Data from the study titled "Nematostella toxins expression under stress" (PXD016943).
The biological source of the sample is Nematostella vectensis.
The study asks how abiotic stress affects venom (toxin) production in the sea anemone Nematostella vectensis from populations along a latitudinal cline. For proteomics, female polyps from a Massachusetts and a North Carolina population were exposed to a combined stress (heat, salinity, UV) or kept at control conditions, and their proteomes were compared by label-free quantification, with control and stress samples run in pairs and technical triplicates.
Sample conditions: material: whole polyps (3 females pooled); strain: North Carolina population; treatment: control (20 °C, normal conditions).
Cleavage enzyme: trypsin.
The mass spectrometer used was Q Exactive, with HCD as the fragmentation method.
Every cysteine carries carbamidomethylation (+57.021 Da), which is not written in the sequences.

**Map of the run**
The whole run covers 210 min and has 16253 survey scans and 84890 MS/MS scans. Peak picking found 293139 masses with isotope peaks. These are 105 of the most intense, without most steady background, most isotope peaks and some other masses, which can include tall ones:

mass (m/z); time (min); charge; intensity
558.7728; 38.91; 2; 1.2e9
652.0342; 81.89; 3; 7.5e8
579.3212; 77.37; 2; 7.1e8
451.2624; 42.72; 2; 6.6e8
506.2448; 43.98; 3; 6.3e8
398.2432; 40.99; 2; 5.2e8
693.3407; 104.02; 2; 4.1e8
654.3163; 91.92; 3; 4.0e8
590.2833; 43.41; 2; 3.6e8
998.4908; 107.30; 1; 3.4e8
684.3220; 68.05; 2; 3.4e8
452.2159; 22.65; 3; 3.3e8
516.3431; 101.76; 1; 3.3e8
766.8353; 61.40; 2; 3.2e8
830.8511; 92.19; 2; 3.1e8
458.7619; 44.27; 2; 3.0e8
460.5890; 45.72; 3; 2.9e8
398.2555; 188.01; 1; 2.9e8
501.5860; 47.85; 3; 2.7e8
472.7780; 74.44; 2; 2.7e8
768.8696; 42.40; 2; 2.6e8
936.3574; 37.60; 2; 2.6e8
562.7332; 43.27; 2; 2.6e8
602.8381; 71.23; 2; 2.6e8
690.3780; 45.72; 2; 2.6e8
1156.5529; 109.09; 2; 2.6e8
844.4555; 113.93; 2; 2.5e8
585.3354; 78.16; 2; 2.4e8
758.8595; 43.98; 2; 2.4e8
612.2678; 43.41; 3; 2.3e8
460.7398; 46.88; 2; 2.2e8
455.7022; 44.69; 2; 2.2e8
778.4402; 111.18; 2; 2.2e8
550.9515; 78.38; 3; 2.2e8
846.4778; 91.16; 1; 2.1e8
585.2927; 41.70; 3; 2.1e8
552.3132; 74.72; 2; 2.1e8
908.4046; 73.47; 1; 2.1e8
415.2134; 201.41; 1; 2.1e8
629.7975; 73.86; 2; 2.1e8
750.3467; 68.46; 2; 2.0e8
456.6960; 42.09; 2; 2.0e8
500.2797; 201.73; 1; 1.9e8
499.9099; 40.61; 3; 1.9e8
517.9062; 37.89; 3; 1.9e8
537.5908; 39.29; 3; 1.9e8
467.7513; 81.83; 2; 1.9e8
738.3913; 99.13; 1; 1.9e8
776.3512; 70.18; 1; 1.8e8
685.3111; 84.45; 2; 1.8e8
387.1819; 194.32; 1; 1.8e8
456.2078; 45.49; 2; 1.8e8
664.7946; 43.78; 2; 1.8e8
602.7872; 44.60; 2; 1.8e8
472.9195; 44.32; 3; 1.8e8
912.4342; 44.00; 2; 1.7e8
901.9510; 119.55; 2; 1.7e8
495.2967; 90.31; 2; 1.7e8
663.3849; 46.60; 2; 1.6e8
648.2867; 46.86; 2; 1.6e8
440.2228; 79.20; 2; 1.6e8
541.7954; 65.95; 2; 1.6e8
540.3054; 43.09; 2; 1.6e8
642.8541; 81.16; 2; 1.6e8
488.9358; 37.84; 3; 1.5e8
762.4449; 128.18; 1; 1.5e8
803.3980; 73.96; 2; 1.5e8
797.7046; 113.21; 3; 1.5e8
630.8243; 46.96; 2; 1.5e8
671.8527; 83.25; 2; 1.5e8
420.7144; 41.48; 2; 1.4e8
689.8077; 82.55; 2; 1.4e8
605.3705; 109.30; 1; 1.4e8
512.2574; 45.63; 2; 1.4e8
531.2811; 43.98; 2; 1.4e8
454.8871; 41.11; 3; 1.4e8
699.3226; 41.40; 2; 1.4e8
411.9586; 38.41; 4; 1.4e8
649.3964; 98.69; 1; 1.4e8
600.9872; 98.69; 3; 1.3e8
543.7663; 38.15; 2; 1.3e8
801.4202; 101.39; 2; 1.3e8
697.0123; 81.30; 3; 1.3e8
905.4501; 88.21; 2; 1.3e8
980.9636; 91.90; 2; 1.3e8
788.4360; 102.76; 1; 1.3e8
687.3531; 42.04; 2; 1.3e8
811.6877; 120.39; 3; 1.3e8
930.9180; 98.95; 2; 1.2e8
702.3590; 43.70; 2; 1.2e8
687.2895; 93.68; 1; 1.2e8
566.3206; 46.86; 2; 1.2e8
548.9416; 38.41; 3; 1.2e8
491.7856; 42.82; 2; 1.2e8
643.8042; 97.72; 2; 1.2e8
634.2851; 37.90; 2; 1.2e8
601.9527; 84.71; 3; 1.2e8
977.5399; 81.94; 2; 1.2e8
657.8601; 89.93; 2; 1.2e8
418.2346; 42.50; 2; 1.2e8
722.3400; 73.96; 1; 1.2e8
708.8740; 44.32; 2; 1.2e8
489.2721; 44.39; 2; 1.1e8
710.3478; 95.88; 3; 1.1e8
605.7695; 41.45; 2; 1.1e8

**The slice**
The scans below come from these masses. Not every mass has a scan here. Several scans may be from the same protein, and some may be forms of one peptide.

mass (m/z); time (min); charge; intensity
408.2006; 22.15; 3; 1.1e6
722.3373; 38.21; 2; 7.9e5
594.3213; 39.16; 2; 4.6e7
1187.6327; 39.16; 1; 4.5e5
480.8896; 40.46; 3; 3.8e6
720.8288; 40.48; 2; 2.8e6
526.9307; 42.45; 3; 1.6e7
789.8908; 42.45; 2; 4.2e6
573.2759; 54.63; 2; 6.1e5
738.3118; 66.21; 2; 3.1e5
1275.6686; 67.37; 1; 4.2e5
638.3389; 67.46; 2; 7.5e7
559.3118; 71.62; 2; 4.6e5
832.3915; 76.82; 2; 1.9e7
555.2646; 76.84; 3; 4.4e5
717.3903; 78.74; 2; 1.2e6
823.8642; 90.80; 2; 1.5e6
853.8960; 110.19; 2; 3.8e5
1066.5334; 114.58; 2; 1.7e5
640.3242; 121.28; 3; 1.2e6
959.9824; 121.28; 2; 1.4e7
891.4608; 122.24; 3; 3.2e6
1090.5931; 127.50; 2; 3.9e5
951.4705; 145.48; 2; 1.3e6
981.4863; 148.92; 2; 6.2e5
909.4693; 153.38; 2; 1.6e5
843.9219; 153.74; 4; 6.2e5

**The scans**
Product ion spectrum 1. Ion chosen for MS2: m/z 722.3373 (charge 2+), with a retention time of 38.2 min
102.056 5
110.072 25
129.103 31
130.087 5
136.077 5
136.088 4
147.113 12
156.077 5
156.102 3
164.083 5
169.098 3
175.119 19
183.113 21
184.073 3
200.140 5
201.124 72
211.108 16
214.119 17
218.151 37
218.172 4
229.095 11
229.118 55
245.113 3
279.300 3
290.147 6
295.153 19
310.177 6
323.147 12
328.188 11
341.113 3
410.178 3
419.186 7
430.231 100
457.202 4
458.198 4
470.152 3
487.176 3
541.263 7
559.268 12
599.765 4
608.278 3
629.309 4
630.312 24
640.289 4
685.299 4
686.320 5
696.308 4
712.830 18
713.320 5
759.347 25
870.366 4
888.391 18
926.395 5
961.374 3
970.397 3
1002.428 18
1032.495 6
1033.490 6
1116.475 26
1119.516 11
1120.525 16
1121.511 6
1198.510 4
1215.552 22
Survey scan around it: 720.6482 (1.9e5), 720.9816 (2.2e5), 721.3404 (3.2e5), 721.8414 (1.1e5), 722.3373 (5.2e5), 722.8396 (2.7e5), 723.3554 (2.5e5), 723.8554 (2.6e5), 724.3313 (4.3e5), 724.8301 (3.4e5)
Candidate: EVVNNEEAEPDAK [0.99]
Source protein: DNA polymerase epsilon subunit 3 (NEMVEDRAFT_v1g170236, A7SG28)
Marked peaks:
102.056: a1
129.103: y1-H2O
130.087: y1-NH3
147.113: y1
200.140: y2-H2O
201.124: a2
211.108: b2-H2O
214.119: int VN
218.151: y2
229.095: int NN
229.118: b2
310.177: b3-H2O
328.188: b3
430.231: y4
457.202: int VNNE
487.176: int NNEE
541.263: y5-H2O
559.268: y5
599.765: y11-NH3++
608.278: y11++
630.312: y6
713.320: p-H2O++
759.347: y7
888.391: y8
1002.428: y9
1116.475: y10
1198.510: y11-NH3
1215.552: y11

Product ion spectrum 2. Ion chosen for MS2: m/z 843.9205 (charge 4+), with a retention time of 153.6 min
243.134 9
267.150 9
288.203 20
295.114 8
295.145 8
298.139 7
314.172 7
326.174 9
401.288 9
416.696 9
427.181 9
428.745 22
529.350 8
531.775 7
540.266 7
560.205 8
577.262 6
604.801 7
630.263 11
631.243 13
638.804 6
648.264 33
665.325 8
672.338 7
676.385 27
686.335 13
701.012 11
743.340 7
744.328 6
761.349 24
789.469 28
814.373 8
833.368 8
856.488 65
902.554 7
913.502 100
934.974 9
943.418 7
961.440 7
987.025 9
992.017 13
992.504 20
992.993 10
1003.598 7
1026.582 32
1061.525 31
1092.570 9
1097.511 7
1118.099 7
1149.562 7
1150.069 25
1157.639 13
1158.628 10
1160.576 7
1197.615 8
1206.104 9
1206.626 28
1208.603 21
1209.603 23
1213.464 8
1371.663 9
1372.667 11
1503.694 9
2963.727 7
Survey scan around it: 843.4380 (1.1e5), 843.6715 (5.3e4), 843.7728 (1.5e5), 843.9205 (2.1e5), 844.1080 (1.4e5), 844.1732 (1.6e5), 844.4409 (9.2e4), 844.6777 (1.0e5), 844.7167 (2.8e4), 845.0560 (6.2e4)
Candidate: KAFDDAIAELDSLN(deam)EDQYKDSTLIM(ox)QLLR [0.70]; alternatively KAFDDAIAELDSLNEDQYKDSTLIM(ox)QLLR with an M+1 precursor [0.15]
Deamidation and a 13C precursor both add about 1 Da.
Source protein: 14-3-3 domain-containing protein (NEMVEDRAFT_v1g184113, A7S0E0)
Marked peaks (best match):
288.203: y2
314.172: int IAE
401.288: y3
529.350: y4
577.262: b5
638.804: b12++
676.385: y5
686.335: b13-H2O++
789.469: y6
902.554: y7
934.974: y15++
992.504: y16++
1003.598: y8
1150.069: y19++
1197.615: y20-H2O++
1371.663: b13-H2O
1372.667: b13-NH3

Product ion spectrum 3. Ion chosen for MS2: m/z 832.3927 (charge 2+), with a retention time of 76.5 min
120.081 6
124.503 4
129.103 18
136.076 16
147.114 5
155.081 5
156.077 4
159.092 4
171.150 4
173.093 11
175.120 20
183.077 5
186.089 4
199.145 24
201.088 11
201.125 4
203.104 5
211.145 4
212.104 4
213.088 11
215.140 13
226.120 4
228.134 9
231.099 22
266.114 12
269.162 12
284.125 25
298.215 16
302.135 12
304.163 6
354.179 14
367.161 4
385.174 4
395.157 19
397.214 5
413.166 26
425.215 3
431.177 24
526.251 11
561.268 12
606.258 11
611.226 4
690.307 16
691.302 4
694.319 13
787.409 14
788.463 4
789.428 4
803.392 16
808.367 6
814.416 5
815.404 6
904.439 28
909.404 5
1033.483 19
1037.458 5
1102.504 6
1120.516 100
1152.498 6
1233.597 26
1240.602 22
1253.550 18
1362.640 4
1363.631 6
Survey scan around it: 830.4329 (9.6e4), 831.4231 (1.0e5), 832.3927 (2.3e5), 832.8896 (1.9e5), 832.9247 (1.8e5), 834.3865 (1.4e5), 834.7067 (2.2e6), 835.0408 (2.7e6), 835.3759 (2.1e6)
Candidate: EATEISETLEQEER [0.99]
Source protein: 14-3-3 domain-containing protein (NEMVEDRAFT_v1g184113, A7S0E0)
Marked peaks:
173.093: a2
175.120: y1
183.077: b2-H2O
201.088: b2
201.125: int IS
203.104: int TE-CO
213.088: int TE-H2O
215.140: int TL
231.099: int TE
284.125: b3-H2O
302.135: b3
304.163: y2
413.166: b4-H2O
431.177: b4
526.251: b5-H2O
561.268: y4
690.307: y5
803.392: y6
904.439: y7
1033.483: y8
1102.504: y9-H2O
1120.516: y9
1233.597: y10
1362.640: y11
1363.631: y11 isotope

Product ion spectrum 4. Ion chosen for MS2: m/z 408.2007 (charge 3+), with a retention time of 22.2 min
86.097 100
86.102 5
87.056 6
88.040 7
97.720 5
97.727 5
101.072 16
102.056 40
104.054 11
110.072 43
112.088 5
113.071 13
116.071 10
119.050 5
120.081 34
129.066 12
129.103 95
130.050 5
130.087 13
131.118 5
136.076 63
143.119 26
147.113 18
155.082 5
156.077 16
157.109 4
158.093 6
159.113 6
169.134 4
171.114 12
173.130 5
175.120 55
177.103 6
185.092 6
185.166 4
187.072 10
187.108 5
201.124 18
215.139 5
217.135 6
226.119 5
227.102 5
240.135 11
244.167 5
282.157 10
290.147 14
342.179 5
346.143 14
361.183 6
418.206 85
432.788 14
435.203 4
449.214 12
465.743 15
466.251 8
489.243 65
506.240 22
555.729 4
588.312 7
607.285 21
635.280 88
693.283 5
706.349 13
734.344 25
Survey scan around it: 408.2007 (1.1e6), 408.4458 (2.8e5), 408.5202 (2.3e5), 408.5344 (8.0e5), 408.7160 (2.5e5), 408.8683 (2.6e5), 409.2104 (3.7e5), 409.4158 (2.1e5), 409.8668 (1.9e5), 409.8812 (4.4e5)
Candidate: RYEGEVAGADR [0.99]
Source protein: 14-3-3 domain-containing protein (NEMVEDRAFT_v1g184113, A7S0E0)
Marked peaks:
88.040: Imm-D
102.056: Imm-E
112.088: Imm-R-NH3
136.076: Imm-Y
157.109: y1-H2O
158.093: y1-NH3
175.120: y1
290.147: y2
361.183: y3
418.206: y4
449.214: b3
489.243: y5
506.240: b4
588.312: y6
607.285: a5
635.280: b5
706.349: a6
734.344: b6

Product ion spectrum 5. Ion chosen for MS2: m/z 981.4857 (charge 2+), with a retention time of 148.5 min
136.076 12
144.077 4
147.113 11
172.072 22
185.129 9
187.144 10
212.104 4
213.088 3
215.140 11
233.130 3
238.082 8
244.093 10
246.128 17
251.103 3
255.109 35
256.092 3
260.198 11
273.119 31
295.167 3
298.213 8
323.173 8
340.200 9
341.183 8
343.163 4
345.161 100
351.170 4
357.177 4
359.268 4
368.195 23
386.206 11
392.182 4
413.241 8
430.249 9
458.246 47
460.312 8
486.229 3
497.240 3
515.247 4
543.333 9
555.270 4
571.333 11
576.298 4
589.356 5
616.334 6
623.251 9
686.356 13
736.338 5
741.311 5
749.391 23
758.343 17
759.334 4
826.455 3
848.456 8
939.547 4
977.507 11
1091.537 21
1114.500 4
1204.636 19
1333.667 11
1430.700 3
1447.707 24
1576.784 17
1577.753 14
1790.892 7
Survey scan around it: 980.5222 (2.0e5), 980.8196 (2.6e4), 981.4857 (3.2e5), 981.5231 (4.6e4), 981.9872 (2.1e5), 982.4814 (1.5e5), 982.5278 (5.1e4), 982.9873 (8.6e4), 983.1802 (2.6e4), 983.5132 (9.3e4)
Candidate: (carb)-QTIENELNEVCETVLK [0.90]
Source protein: 14-3-3 domain-containing protein (NEMVEDRAFT_v1g184113, A7S0E0)
Marked peaks:
144.077: a1
147.113: y1
172.072: b1
187.144: int TI-CO
215.140: int TI
244.093: int EN
255.109: b2-H2O
256.092: b2-NH3
260.198: y2
273.119: b2
343.163: int NEV
357.177: int IEN
359.268: y3
368.195: b3-H2O
386.206: b3
460.312: y4
497.240: b4-H2O
515.247: b4
589.356: y5
741.311: b6-NH3
749.391: y6
758.343: b6
848.456: y7
977.507: y8
1091.537: y9
1114.500: b9
1204.636: y10
1333.667: y11
1430.700: y12-NH3
1447.707: y12
1790.892: y15

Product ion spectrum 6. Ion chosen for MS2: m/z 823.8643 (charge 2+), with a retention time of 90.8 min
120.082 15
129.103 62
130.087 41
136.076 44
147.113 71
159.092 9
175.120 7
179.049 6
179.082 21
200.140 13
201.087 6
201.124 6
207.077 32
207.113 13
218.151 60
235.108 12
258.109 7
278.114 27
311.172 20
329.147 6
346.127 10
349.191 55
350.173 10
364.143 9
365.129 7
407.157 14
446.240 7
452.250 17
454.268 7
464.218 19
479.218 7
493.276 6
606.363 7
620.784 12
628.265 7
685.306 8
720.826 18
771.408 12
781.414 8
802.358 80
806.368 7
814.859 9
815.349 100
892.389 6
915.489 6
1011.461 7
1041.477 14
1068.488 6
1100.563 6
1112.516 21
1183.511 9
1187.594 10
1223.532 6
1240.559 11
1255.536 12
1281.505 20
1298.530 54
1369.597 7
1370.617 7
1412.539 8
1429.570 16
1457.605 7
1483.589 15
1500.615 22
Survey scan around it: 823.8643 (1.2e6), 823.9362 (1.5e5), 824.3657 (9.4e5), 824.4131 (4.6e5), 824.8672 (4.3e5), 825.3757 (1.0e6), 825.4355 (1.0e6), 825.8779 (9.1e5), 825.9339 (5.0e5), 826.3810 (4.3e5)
Candidate: (carb)-YAEQAERYEDMAK [0.85]; alternatively another sequence or form [0.15]
Source protein: 14-3-3 domain-containing protein (NEMVEDRAFT_v1g184113, A7S0E0)
Marked peaks:
129.103: y1-H2O
130.087: y1-NH3
136.076: Imm-Y
147.113: y1
179.082: a1
200.140: y2-H2O
201.087: int AE
201.124: y2-NH3
207.077: b1
218.151: y2
258.109: int EQ
278.114: b2
329.147: int AEQ
349.191: y3
407.157: b3
464.218: y4
620.784: y10++
685.306: y11++
720.826: y12++
814.859: p-H2O++
815.349: p-NH3++
1041.477: y8
1112.516: y9
1183.511: b9
1223.532: y10-NH3
1240.559: y10
1281.505: b10-NH3
1298.530: b10
1369.597: y11
1412.539: b11-NH3
1429.570: b11
1483.589: b12-NH3
1500.615: b12

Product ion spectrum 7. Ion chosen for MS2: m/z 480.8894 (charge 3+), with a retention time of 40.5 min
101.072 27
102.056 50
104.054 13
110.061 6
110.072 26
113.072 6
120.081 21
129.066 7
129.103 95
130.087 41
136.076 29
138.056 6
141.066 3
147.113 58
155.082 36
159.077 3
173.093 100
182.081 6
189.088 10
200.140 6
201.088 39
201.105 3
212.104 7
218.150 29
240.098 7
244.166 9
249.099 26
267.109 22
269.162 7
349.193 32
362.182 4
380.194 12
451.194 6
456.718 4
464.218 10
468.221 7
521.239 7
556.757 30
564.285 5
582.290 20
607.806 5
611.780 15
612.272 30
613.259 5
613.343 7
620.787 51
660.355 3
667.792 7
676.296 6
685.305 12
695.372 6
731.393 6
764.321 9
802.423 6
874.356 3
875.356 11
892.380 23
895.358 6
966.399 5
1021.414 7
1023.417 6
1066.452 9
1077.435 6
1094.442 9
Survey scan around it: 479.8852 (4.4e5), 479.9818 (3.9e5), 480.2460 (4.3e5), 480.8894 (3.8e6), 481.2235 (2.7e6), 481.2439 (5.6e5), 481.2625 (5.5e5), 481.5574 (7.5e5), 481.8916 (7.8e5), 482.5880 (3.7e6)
Against scan 6, the neutral mass is about 206.07 Da lighter. The peaks in common include scan 6's y1, y2, y3, y4, y10++ and y11++. Moved by the same mass: that scan's b3 to 201.088 (b2 here).
Candidate: AEQAERYEDMAK [0.99]
Source protein: 14-3-3 domain-containing protein (NEMVEDRAFT_v1g184113, A7S0E0)
Marked peaks:
101.072: Imm-Q
102.056: Imm-E
104.054: Imm-M
129.103: y1-H2O
130.087: y1-NH3
136.076: Imm-Y
147.113: y1
173.093: a2
200.140: y2-H2O
201.088: b2
218.150: y2
349.193: y3
456.718: y7++
464.218: y4
521.239: y8++
556.757: y9++
611.780: y10-H2O++
612.272: y10-NH3++
620.787: y10++
685.305: y11++

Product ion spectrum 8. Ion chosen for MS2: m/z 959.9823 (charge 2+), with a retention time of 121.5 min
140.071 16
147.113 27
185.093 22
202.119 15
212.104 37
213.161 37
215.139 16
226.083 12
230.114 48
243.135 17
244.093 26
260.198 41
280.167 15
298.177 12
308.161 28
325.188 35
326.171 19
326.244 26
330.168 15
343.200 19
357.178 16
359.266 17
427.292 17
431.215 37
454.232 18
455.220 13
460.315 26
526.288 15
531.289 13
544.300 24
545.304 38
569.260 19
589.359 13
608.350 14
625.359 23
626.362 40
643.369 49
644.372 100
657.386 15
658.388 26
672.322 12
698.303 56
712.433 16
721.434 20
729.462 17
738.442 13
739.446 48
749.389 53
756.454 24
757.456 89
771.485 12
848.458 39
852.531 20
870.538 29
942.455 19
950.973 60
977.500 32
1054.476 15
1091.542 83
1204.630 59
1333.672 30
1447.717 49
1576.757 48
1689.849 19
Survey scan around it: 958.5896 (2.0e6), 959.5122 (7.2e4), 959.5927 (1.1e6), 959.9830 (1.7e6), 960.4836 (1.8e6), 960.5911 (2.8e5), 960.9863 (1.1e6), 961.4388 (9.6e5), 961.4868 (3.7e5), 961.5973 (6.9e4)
Against scan 5, this peptide measures about 43.01 Da lighter. Shared peaks include that scan's y5, y6, y7, y8, y9, y10, y11 and y12. Shifted by that mass: that scan's b2 to 230.114, b3 to 343.200.
Candidate: QTIENELNEVCETVLK [0.99]
Source protein: 14-3-3 domain-containing protein (NEMVEDRAFT_v1g184113, A7S0E0)
Marked peaks:
147.113: y1
202.119: a2
212.104: b2-H2O
213.161: int VL
215.139: int TI
226.083: int EN-H2O
230.114: b2
243.135: int IE
244.093: int EN
260.198: y2
325.188: b3-H2O
326.171: b3-NH3
330.168: int ETV
343.200: b3
357.178: int IEN
359.266: y3
454.232: b4-H2O
455.220: b4-NH3
460.315: y4
569.260: b5-NH3
589.359: y5
698.303: b6-NH3
749.389: y6
848.458: y7
942.455: b8
950.973: p-H2O++
977.500: y8
1054.476: b9-NH3
1091.542: y9
1204.630: y10
1333.672: y11
1447.717: y12
1576.757: y13
1689.849: y14

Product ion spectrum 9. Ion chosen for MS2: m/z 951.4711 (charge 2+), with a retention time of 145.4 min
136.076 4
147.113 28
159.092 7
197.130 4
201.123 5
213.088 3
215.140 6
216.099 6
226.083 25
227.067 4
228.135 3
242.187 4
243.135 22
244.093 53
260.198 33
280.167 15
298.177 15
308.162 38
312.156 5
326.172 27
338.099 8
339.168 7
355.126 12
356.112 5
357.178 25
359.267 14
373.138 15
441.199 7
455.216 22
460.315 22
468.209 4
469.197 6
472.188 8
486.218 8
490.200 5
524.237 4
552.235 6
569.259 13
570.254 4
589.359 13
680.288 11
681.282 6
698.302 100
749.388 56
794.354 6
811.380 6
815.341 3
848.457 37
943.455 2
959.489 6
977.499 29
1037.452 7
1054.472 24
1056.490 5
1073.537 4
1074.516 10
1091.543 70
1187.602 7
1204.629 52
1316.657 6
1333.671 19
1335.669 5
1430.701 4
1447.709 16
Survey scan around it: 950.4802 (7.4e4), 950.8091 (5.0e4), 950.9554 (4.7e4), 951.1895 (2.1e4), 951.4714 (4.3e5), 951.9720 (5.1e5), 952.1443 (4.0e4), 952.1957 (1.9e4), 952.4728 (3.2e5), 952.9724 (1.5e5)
Relative to scan 8, the neutral mass is about 17.02 Da lighter. The peaks in common include that scan's y5, y6, y7, y8, y9, y10, y11 and y12. Shifted by that mass: scan 8's b2 to 213.088, b3 to 326.172.
Candidate: (pyro)-QTIENELNEVCETVLK [0.99]
Source protein: 14-3-3 domain-containing protein (NEMVEDRAFT_v1g184113, A7S0E0)
Marked peaks:
147.113: y1
197.130: int TI-H2O
201.123: int TV
213.088: b2
215.140: int TI
216.099: int EN-CO
226.083: int EN-H2O
228.135: int LN
242.187: y2-H2O
243.135: int IE
244.093: int EN
260.198: y2
298.177: a3
308.162: b3-H2O
326.172: b3
339.168: int IEN-H2O
355.126: int ENE-H2O
357.178: int IEN
359.267: y3
373.138: int ENE
455.216: b4
460.315: y4
486.218: int IENE
490.200: int VCET
552.235: b5-NH3
569.259: b5
589.359: y5
680.288: b6-H2O
681.282: b6-NH3
698.302: b6
749.388: y6
794.354: b7-NH3
811.380: b7
848.457: y7
959.489: y8-H2O
977.499: y8
1037.452: b9-NH3
1054.472: b9
1073.537: y9-H2O
1074.516: y9-NH3
1091.543: y9
1187.602: y10-NH3
1204.629: y10
1316.657: y11-NH3
1333.671: y11
1430.701: y12-NH3
1447.709: y12

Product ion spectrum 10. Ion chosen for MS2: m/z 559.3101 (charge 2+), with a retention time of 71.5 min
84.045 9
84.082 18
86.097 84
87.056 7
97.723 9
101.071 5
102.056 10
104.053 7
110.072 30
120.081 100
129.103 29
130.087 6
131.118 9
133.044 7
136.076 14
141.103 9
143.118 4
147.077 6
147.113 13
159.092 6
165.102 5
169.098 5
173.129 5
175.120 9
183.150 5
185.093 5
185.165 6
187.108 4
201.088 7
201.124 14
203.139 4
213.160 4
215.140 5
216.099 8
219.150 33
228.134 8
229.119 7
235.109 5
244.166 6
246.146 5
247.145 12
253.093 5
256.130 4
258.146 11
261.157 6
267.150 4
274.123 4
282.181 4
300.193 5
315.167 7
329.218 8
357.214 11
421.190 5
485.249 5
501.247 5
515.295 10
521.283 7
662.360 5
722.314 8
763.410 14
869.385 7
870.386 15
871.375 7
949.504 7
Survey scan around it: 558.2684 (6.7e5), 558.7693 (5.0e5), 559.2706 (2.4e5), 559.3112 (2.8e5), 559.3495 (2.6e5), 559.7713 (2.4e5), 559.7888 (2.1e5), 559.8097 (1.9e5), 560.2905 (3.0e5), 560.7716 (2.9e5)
Candidate: APSVTFPSGVR [0.98]
Source protein: GST C-terminal domain-containing protein (NEMVEDRAFT_v1g240962, A7RVG0)
Marked peaks:
120.081: Imm-F
141.103: a2
169.098: b2
175.120: y1
228.134: a3
256.130: b3
258.146: y5++
515.295: y5
662.360: y6
763.410: y7
949.504: y9

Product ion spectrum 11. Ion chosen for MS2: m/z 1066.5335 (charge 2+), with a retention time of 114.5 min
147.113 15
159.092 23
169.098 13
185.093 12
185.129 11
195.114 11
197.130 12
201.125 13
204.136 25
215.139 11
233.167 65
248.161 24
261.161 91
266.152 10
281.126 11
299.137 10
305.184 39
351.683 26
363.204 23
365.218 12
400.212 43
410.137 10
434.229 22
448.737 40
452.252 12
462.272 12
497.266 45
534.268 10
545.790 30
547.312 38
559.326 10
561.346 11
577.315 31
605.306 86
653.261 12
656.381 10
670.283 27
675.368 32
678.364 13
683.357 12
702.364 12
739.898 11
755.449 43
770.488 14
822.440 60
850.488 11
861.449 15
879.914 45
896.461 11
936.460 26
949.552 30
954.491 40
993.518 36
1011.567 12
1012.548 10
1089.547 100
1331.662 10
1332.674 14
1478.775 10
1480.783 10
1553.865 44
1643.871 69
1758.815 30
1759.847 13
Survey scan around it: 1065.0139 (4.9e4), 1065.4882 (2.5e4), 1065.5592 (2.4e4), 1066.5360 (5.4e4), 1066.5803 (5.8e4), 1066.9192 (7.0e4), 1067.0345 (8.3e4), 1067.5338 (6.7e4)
Candidate: LFLPSNENQPMWQLETGK [0.99]
Source protein: AB hydrolase-1 domain-containing protein (NEMVEDRAFT_v1g237970, A7RFZ6)
Marked peaks:
147.113: y1
159.092: Imm-W
204.136: y2
233.167: a2
261.161: b2
281.126: int PSN-H2O
299.137: int PSN
305.184: y3
434.229: y4
547.312: y5
670.283: int PSNENQ
675.368: y6
861.449: y7
879.914: y15++
936.460: y16++
1089.547: y9
1331.662: y11
1332.674: y11 isotope
1758.815: y15

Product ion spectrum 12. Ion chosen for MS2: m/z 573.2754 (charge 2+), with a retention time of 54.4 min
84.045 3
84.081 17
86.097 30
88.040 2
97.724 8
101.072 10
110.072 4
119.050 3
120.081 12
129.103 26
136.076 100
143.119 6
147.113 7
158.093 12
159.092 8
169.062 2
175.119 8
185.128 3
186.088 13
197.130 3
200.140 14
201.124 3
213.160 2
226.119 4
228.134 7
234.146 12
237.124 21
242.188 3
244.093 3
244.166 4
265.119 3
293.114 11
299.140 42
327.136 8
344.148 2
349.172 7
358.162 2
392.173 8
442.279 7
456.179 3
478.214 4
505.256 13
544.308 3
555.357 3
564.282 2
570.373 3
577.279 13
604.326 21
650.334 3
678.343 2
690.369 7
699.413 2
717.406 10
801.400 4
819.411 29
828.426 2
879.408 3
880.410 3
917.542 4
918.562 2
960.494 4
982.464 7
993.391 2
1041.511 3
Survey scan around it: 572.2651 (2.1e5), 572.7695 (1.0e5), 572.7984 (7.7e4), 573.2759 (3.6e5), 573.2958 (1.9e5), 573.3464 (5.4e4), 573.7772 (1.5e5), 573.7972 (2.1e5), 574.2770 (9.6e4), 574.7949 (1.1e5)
Candidate: YYEIVEDSK [0.99]
Source protein: 14-3-3 domain-containing protein (NEMVEDRAFT_v1g184113, A7S0E0)
Marked peaks:
84.045: Imm-E-H2O
84.081: Imm-K-NH3
86.097: Imm-L/I
88.040: Imm-D
129.103: y1-H2O
136.076: Imm-Y
147.113: y1
213.160: int IV
234.146: y2
265.119: int YE-CO
293.114: int YE
299.140: a2
327.136: b2
344.148: int VED
349.172: y3
456.179: b3
478.214: y4
577.279: y5
690.369: y6
801.400: y7-H2O
819.411: y7
982.464: y8

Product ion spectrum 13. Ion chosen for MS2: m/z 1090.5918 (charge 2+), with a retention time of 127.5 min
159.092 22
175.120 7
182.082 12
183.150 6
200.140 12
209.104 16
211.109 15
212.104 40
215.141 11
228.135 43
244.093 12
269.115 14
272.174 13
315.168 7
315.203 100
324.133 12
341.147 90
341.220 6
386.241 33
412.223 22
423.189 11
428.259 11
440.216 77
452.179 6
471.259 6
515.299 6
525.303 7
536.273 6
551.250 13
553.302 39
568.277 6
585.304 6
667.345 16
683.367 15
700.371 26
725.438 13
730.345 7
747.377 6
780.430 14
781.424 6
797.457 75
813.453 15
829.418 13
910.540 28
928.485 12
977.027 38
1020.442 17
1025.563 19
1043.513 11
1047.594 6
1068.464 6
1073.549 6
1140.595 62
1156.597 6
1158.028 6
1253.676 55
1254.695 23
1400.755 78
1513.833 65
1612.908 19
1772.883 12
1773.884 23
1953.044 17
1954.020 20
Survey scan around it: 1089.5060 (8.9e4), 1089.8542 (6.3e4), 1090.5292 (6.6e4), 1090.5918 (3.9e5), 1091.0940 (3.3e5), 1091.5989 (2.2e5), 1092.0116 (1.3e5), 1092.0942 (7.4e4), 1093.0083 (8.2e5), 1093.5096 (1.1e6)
Candidate: VQPNEVLFLDDLPSNLAPAK [0.99]
Source protein: AB hydrolase-1 domain-containing protein (NEMVEDRAFT_v1g237970, A7RFZ6)
Marked peaks:
200.140: a2
211.109: b2-NH3
212.104: int PN
228.135: b2
244.093: int NE
315.168: int SNL
315.203: y3
341.147: int PNE
386.241: y4
412.223: int LPSN
440.216: int PNEV
551.250: b5-NH3
553.302: int PNEVL
568.277: b5
667.345: b6
683.367: y7-NH3
700.371: int PNEVLF
780.430: b7
797.457: y8
910.540: y9
977.027: y18++
1025.563: y10
1140.595: y11
1253.676: y12
1400.755: y13
1513.833: y14
1612.908: y15
1953.044: y18

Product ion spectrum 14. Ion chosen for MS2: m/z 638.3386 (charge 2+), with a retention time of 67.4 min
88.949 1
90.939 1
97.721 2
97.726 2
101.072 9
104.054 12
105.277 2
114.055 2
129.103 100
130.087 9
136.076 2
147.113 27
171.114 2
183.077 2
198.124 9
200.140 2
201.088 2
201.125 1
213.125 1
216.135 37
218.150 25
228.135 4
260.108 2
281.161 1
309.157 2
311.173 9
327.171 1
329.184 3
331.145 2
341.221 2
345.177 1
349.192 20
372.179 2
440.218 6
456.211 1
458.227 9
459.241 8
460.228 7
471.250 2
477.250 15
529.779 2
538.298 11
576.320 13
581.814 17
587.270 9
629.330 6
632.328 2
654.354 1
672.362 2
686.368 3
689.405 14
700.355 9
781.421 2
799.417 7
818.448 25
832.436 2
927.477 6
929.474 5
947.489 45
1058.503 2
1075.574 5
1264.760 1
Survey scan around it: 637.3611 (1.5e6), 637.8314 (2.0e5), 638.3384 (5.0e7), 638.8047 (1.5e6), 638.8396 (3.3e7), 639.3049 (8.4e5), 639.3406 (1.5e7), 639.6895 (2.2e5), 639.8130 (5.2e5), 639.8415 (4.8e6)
Candidate: (ac)-ASKEELVQMAK [0.99]
Source protein: 14-3-3 domain-containing protein (NEMVEDRAFT_v1g184113, A7S0E0)
Marked peaks:
101.072: Imm-Q
104.054: Imm-M
114.055: b1
129.103: y1-H2O
130.087: y1-NH3
147.113: y1
183.077: b2-H2O
198.124: int SK-H2O
200.140: y2-H2O
201.088: b2
201.125: y2-NH3
216.135: int SK
218.150: y2
228.135: int VQ
260.108: int QM
311.173: b3-H2O
329.184: b3
331.145: int QMA
341.221: int LVQ
345.177: int SKE
349.192: y3
372.179: int EEL
440.218: b4-H2O
458.227: b4
459.241: y4-H2O
460.228: y4-NH3
471.250: int EELV
477.250: y4
529.779: y9-NH3++
538.298: y9++
576.320: y5
581.814: y10++
587.270: b5
629.330: p-H2O++
672.362: a6
689.405: y6
700.355: b6
799.417: b7
818.448: y7
927.477: b8
929.474: y8-H2O
947.489: y8

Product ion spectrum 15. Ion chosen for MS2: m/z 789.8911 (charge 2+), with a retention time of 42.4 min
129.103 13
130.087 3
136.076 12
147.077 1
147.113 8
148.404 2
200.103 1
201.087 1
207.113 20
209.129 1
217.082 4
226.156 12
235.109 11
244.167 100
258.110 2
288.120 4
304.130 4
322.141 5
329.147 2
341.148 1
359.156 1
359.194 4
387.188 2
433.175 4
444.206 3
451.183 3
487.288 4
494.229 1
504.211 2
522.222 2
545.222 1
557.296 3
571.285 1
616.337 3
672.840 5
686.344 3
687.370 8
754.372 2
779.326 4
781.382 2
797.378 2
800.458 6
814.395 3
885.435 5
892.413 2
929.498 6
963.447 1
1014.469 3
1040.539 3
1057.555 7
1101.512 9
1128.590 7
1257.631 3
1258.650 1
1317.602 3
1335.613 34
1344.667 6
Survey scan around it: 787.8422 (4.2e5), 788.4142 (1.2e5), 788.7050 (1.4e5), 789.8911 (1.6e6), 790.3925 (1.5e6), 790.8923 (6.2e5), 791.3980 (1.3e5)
Candidate: AYSEAQEIAEKDPK [0.99]
Source protein: 14-3-3 domain-containing protein (NEMVEDRAFT_v1g184113, A7S0E0)
Marked peaks:
129.103: y1-H2O
130.087: y1-NH3
136.076: Imm-Y
147.113: y1
200.103: int AQ
201.087: int EA
207.113: a2
217.082: int SE
226.156: y2-H2O
235.109: b2
244.167: y2
258.110: int QE
288.120: int SEA
304.130: b3-H2O
322.141: b3
329.147: int EAQ
359.194: y3
433.175: b4-H2O
451.183: b4
487.288: y4
494.229: a5
504.211: b5-H2O
522.222: b5
616.337: y5
672.840: y12++
687.370: y6
754.372: y13++
779.326: b7
781.382: p-NH3++
800.458: y7
892.413: b8
929.498: y8
963.447: b9
1040.539: y9-NH3
1057.555: y9
1128.590: y10
1257.631: y11
1317.602: b12-H2O
1335.613: b12
1344.667: y12

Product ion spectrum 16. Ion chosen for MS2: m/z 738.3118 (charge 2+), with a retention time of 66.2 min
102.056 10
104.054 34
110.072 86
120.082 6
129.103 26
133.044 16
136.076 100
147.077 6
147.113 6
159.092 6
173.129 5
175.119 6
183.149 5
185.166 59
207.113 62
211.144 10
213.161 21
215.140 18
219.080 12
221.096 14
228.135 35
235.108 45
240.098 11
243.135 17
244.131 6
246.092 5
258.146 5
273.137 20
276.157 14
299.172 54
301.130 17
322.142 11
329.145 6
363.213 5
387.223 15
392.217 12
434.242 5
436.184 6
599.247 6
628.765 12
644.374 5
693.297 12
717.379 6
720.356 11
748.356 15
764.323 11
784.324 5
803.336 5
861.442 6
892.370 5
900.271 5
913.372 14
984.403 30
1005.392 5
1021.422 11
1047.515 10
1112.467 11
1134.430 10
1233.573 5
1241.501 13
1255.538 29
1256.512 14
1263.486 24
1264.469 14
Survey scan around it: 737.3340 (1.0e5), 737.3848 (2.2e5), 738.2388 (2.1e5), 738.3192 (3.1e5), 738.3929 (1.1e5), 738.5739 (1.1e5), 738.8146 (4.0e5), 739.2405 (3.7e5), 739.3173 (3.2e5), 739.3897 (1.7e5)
Candidate: YAEQAERYEDMA [0.99]
Source protein: 14-3-3 domain-containing protein (NEMVEDRAFT_v1g184113, A7S0E0)
Marked peaks:
102.056: Imm-E
104.054: Imm-M
136.076: Imm-Y
207.113: a2
221.096: y2
235.108: b2
329.145: int AEQ
784.324: y6
913.372: y7
984.403: y8
1112.467: y9
1241.501: y10
1255.538: b10

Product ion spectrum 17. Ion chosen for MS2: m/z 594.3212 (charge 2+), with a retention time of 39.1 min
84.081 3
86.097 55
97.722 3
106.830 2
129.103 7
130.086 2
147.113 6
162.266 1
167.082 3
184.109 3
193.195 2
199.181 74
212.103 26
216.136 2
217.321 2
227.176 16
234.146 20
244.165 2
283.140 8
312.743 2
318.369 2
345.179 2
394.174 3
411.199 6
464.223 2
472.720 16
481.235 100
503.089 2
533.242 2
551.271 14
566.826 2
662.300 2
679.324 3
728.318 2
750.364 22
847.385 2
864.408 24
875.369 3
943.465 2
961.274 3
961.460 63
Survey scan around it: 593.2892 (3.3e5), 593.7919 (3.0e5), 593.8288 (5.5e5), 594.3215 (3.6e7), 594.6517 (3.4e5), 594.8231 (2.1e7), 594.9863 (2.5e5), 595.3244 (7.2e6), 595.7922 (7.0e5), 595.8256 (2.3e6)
Candidate: LIPNAQSTESK [0.99]
Source protein: 14-3-3 domain-containing protein (NEMVEDRAFT_v1g184113, A7S0E0)
Marked peaks:
84.081: Imm-K-NH3
86.097: Imm-L/I
129.103: y1-H2O
130.086: y1-NH3
147.113: y1
184.109: int PN-CO
199.181: a2
212.103: int PN
216.136: y2-H2O
227.176: b2
234.146: y2
283.140: int PNA
345.179: y3-H2O
411.199: int PNAQ
472.720: y9-NH3++
481.235: y9++
551.271: y5
662.300: y6-NH3
679.324: y6
750.364: y7
847.385: y8-NH3
864.408: y8
961.460: y9

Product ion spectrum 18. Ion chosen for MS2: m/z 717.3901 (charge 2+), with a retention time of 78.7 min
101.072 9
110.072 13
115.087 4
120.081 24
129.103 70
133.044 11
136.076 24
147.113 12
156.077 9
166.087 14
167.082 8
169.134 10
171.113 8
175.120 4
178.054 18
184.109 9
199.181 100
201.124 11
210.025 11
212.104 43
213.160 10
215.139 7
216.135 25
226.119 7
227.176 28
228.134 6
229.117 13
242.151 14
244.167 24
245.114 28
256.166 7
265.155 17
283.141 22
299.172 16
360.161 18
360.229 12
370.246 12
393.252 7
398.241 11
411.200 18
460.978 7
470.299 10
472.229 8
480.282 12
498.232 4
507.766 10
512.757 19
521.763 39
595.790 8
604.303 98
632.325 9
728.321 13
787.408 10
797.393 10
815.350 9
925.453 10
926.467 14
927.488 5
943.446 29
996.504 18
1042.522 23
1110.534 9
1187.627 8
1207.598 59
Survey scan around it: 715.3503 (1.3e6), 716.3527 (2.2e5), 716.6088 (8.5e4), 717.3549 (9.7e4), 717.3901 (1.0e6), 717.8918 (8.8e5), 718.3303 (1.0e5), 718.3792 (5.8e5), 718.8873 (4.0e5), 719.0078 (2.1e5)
Relative to scan 17, this peptide measures about 246.14 Da heavier. Shared peaks include that scan's b2. Shifted by that mass: scan 17's y1 to 393.252 (y3 here), y2 to 480.282 (y4 here), y7 to 996.504 (y9 here), y8 to 1110.534 (y10 here), y9 to 1207.598 (y11 here).
Candidate: LIPNAQSTESKVF [0.99]
Source protein: 14-3-3 domain-containing protein (NEMVEDRAFT_v1g184113, A7S0E0)
Marked peaks:
101.072: Imm-Q
120.081: Imm-F
166.087: y1
199.181: a2
227.176: b2
265.155: y2
283.141: int PNA
393.252: y3
411.200: int PNAQ
480.282: y4
498.232: int PNAQS
595.790: y11-NH3++
604.303: y11++
996.504: y9
1110.534: y10
1207.598: y11

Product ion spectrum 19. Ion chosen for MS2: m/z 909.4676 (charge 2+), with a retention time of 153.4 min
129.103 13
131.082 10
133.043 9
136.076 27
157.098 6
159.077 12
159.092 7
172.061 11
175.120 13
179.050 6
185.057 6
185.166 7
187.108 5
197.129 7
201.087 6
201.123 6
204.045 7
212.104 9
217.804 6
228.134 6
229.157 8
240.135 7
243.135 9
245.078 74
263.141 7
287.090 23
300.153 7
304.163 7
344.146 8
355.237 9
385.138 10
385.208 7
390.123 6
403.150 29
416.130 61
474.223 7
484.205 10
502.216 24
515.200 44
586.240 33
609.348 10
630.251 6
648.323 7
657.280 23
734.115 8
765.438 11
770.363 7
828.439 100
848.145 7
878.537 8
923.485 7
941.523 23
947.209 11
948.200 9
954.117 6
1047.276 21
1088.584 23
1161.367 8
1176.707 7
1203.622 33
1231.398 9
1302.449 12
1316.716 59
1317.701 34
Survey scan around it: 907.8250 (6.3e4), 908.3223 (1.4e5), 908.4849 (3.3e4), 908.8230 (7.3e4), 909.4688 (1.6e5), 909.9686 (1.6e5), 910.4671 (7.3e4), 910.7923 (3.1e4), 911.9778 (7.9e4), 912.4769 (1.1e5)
Candidate: SAEDVLDFLPQLWER [0.99]
Source protein: Proteasome-associated protein ECM29 homolog (NEMVEDRAFT_v1g100515, A7S164)
Marked peaks:
131.082: a2
159.077: b2
159.092: Imm-W
175.120: y1
304.163: y2
344.146: int EDV
385.138: b4-H2O
403.150: b4
474.223: a5
484.205: b5-H2O
502.216: b5
828.439: y6
941.523: y7
1088.584: y8
1203.622: y9
1316.716: y10

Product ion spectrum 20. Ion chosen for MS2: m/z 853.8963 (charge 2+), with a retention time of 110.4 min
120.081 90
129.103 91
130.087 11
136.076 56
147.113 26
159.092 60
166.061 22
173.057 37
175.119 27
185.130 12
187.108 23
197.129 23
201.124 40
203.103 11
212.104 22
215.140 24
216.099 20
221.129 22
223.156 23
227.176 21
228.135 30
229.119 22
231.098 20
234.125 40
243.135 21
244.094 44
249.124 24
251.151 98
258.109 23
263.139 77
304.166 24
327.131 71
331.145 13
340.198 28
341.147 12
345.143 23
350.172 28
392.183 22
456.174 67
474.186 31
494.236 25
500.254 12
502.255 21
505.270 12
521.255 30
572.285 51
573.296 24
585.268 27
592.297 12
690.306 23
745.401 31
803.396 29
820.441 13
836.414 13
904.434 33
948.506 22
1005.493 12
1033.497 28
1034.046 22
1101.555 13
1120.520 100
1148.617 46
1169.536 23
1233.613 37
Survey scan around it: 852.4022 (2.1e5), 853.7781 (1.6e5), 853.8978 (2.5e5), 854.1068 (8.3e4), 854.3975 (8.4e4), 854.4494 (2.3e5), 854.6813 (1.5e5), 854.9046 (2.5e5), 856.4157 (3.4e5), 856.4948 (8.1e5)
Against scan 3, this peptide measures about 43.01 Da heavier. Recurring here: that scan's y1, y2, y5, y6, y7, y8, y9 and y10. Shifted by that mass: scan 3's b2 to 244.094, b3 to 345.143, b4 to 474.186.
Candidate: (carb)-EATEISETLEQEER [0.90]
Source protein: 14-3-3 domain-containing protein (NEMVEDRAFT_v1g184113, A7S0E0)
Marked peaks:
173.057: b1
175.119: y1
216.099: a2
244.094: b2
304.166: y2
327.131: b3-H2O
345.143: b3
456.174: b4-H2O
474.186: b4
690.306: y5
803.396: y6
904.434: y7
1033.497: y8
1120.520: y9
1233.613: y10

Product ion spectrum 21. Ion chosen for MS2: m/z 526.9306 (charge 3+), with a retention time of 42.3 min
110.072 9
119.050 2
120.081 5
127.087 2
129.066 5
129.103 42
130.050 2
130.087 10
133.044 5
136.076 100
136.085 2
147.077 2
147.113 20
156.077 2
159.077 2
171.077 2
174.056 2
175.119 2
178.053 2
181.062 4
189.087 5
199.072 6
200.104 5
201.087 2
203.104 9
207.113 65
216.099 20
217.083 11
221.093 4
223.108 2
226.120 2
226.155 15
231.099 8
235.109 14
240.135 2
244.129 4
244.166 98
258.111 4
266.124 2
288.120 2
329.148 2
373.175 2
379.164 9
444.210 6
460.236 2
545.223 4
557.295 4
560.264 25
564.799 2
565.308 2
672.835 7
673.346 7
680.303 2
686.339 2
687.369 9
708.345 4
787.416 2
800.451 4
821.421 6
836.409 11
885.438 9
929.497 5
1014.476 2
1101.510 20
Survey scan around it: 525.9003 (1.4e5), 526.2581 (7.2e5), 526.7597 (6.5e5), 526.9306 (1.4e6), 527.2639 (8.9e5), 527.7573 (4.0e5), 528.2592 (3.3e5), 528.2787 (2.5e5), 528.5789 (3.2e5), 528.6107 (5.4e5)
The same neutral mass as scan 15, at another charge and at about the same time. Shared peaks include that scan's b2, y1, y2, y6, y7, y8 and y12++.
Candidate: AYSEAQEIAEKDPK [0.99]
Source protein: 14-3-3 domain-containing protein (NEMVEDRAFT_v1g184113, A7S0E0)
Marked peaks:
129.103: y1-H2O
130.087: y1-NH3
136.076: Imm-Y
147.113: y1
189.087: int SE-CO
199.072: int SE-H2O
200.104: int AQ
201.087: int EA
207.113: a2
217.083: int SE
226.155: y2-H2O
235.109: b2
244.129: int KD
244.166: y2
258.111: int QE
288.120: int SEA
329.148: int EAQ
373.175: int EKD
444.210: int AEKD
564.799: y10++
672.835: y12++
687.369: y6
800.451: y7
929.497: y8

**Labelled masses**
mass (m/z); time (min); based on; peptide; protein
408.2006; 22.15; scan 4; RYEGEVAGADR; 14-3-3 domain-containing protein (A7S0E0)
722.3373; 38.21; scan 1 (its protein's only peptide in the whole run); EVVNNEEAEPDAK; DNA polymerase epsilon subunit 3 (A7SG28) (rests on one peptide)
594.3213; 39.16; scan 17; LIPNAQSTESK; 14-3-3 domain-containing protein (A7S0E0)
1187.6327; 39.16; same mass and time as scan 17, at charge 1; LIPNAQSTESK; 14-3-3 domain-containing protein (A7S0E0)
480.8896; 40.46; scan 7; AEQAERYEDMAK; 14-3-3 domain-containing protein (A7S0E0)
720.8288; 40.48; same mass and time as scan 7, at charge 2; AEQAERYEDMAK; 14-3-3 domain-containing protein (A7S0E0)
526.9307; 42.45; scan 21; AYSEAQEIAEKDPK; 14-3-3 domain-containing protein (A7S0E0)
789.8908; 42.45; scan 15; AYSEAQEIAEKDPK; 14-3-3 domain-containing protein (A7S0E0)
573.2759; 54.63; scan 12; YYEIVEDSK; 14-3-3 domain-containing protein (A7S0E0)
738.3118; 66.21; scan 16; YAEQAERYEDMA; 14-3-3 domain-containing protein (A7S0E0)
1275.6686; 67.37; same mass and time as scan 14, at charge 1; (ac)-ASKEELVQMAK; 14-3-3 domain-containing protein (A7S0E0)
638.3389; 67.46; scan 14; (ac)-ASKEELVQMAK; 14-3-3 domain-containing protein (A7S0E0)
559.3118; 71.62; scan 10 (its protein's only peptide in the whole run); APSVTFPSGVR; GST C-terminal domain-containing protein (A7RVG0) (rests on one peptide)
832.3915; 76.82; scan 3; EATEISETLEQEER; 14-3-3 domain-containing protein (A7S0E0)
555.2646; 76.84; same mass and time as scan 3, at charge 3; EATEISETLEQEER; 14-3-3 domain-containing protein (A7S0E0)
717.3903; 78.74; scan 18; LIPNAQSTESKVF; 14-3-3 domain-containing protein (A7S0E0)
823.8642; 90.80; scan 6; (carb)-YAEQAERYEDMAK; 14-3-3 domain-containing protein (A7S0E0)
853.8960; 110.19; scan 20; (carb)-EATEISETLEQEER; 14-3-3 domain-containing protein (A7S0E0)
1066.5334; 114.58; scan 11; LFLPSNENQPMWQLETGK; AB hydrolase-1 domain-containing protein (A7RFZ6)
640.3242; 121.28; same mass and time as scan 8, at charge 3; QTIENELNEVCETVLK; 14-3-3 domain-containing protein (A7S0E0)
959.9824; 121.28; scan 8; QTIENELNEVCETVLK; 14-3-3 domain-containing protein (A7S0E0)
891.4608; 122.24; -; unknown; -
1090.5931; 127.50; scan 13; VQPNEVLFLDDLPSNLAPAK; AB hydrolase-1 domain-containing protein (A7RFZ6)
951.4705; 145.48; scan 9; (pyro)-QTIENELNEVCETVLK; 14-3-3 domain-containing protein (A7S0E0)
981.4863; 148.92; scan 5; (carb)-QTIENELNEVCETVLK; 14-3-3 domain-containing protein (A7S0E0)
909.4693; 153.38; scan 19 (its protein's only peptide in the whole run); SAEDVLDFLPQLWER; Proteasome-associated protein ECM29 homolog (A7S164) (rests on one peptide)
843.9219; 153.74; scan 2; KAFDDAIAELDSLN(deam)EDQYKDSTLIM(ox)QLLR (uncertain); 14-3-3 domain-containing protein (A7S0E0)

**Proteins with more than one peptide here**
- Scans 2, 3, 4, 5, 6, 7, 8, 9, 12, 14, 15, 16, 17, 18, 20 and 21: 12 peptides of 14-3-3 domain-containing protein (NEMVEDRAFT_v1g184113, A7S0E0). These scans cover residues 2-25, 29-42, 85-100, 106-118, 128-138, 149-162, 181-189 and 197-225 of its 242 residues.
- Scans 11 and 13: 2 peptides of AB hydrolase-1 domain-containing protein (NEMVEDRAFT_v1g237970, A7RFZ6). These scans cover residues 38-55 and 172-191 of its 548 residues.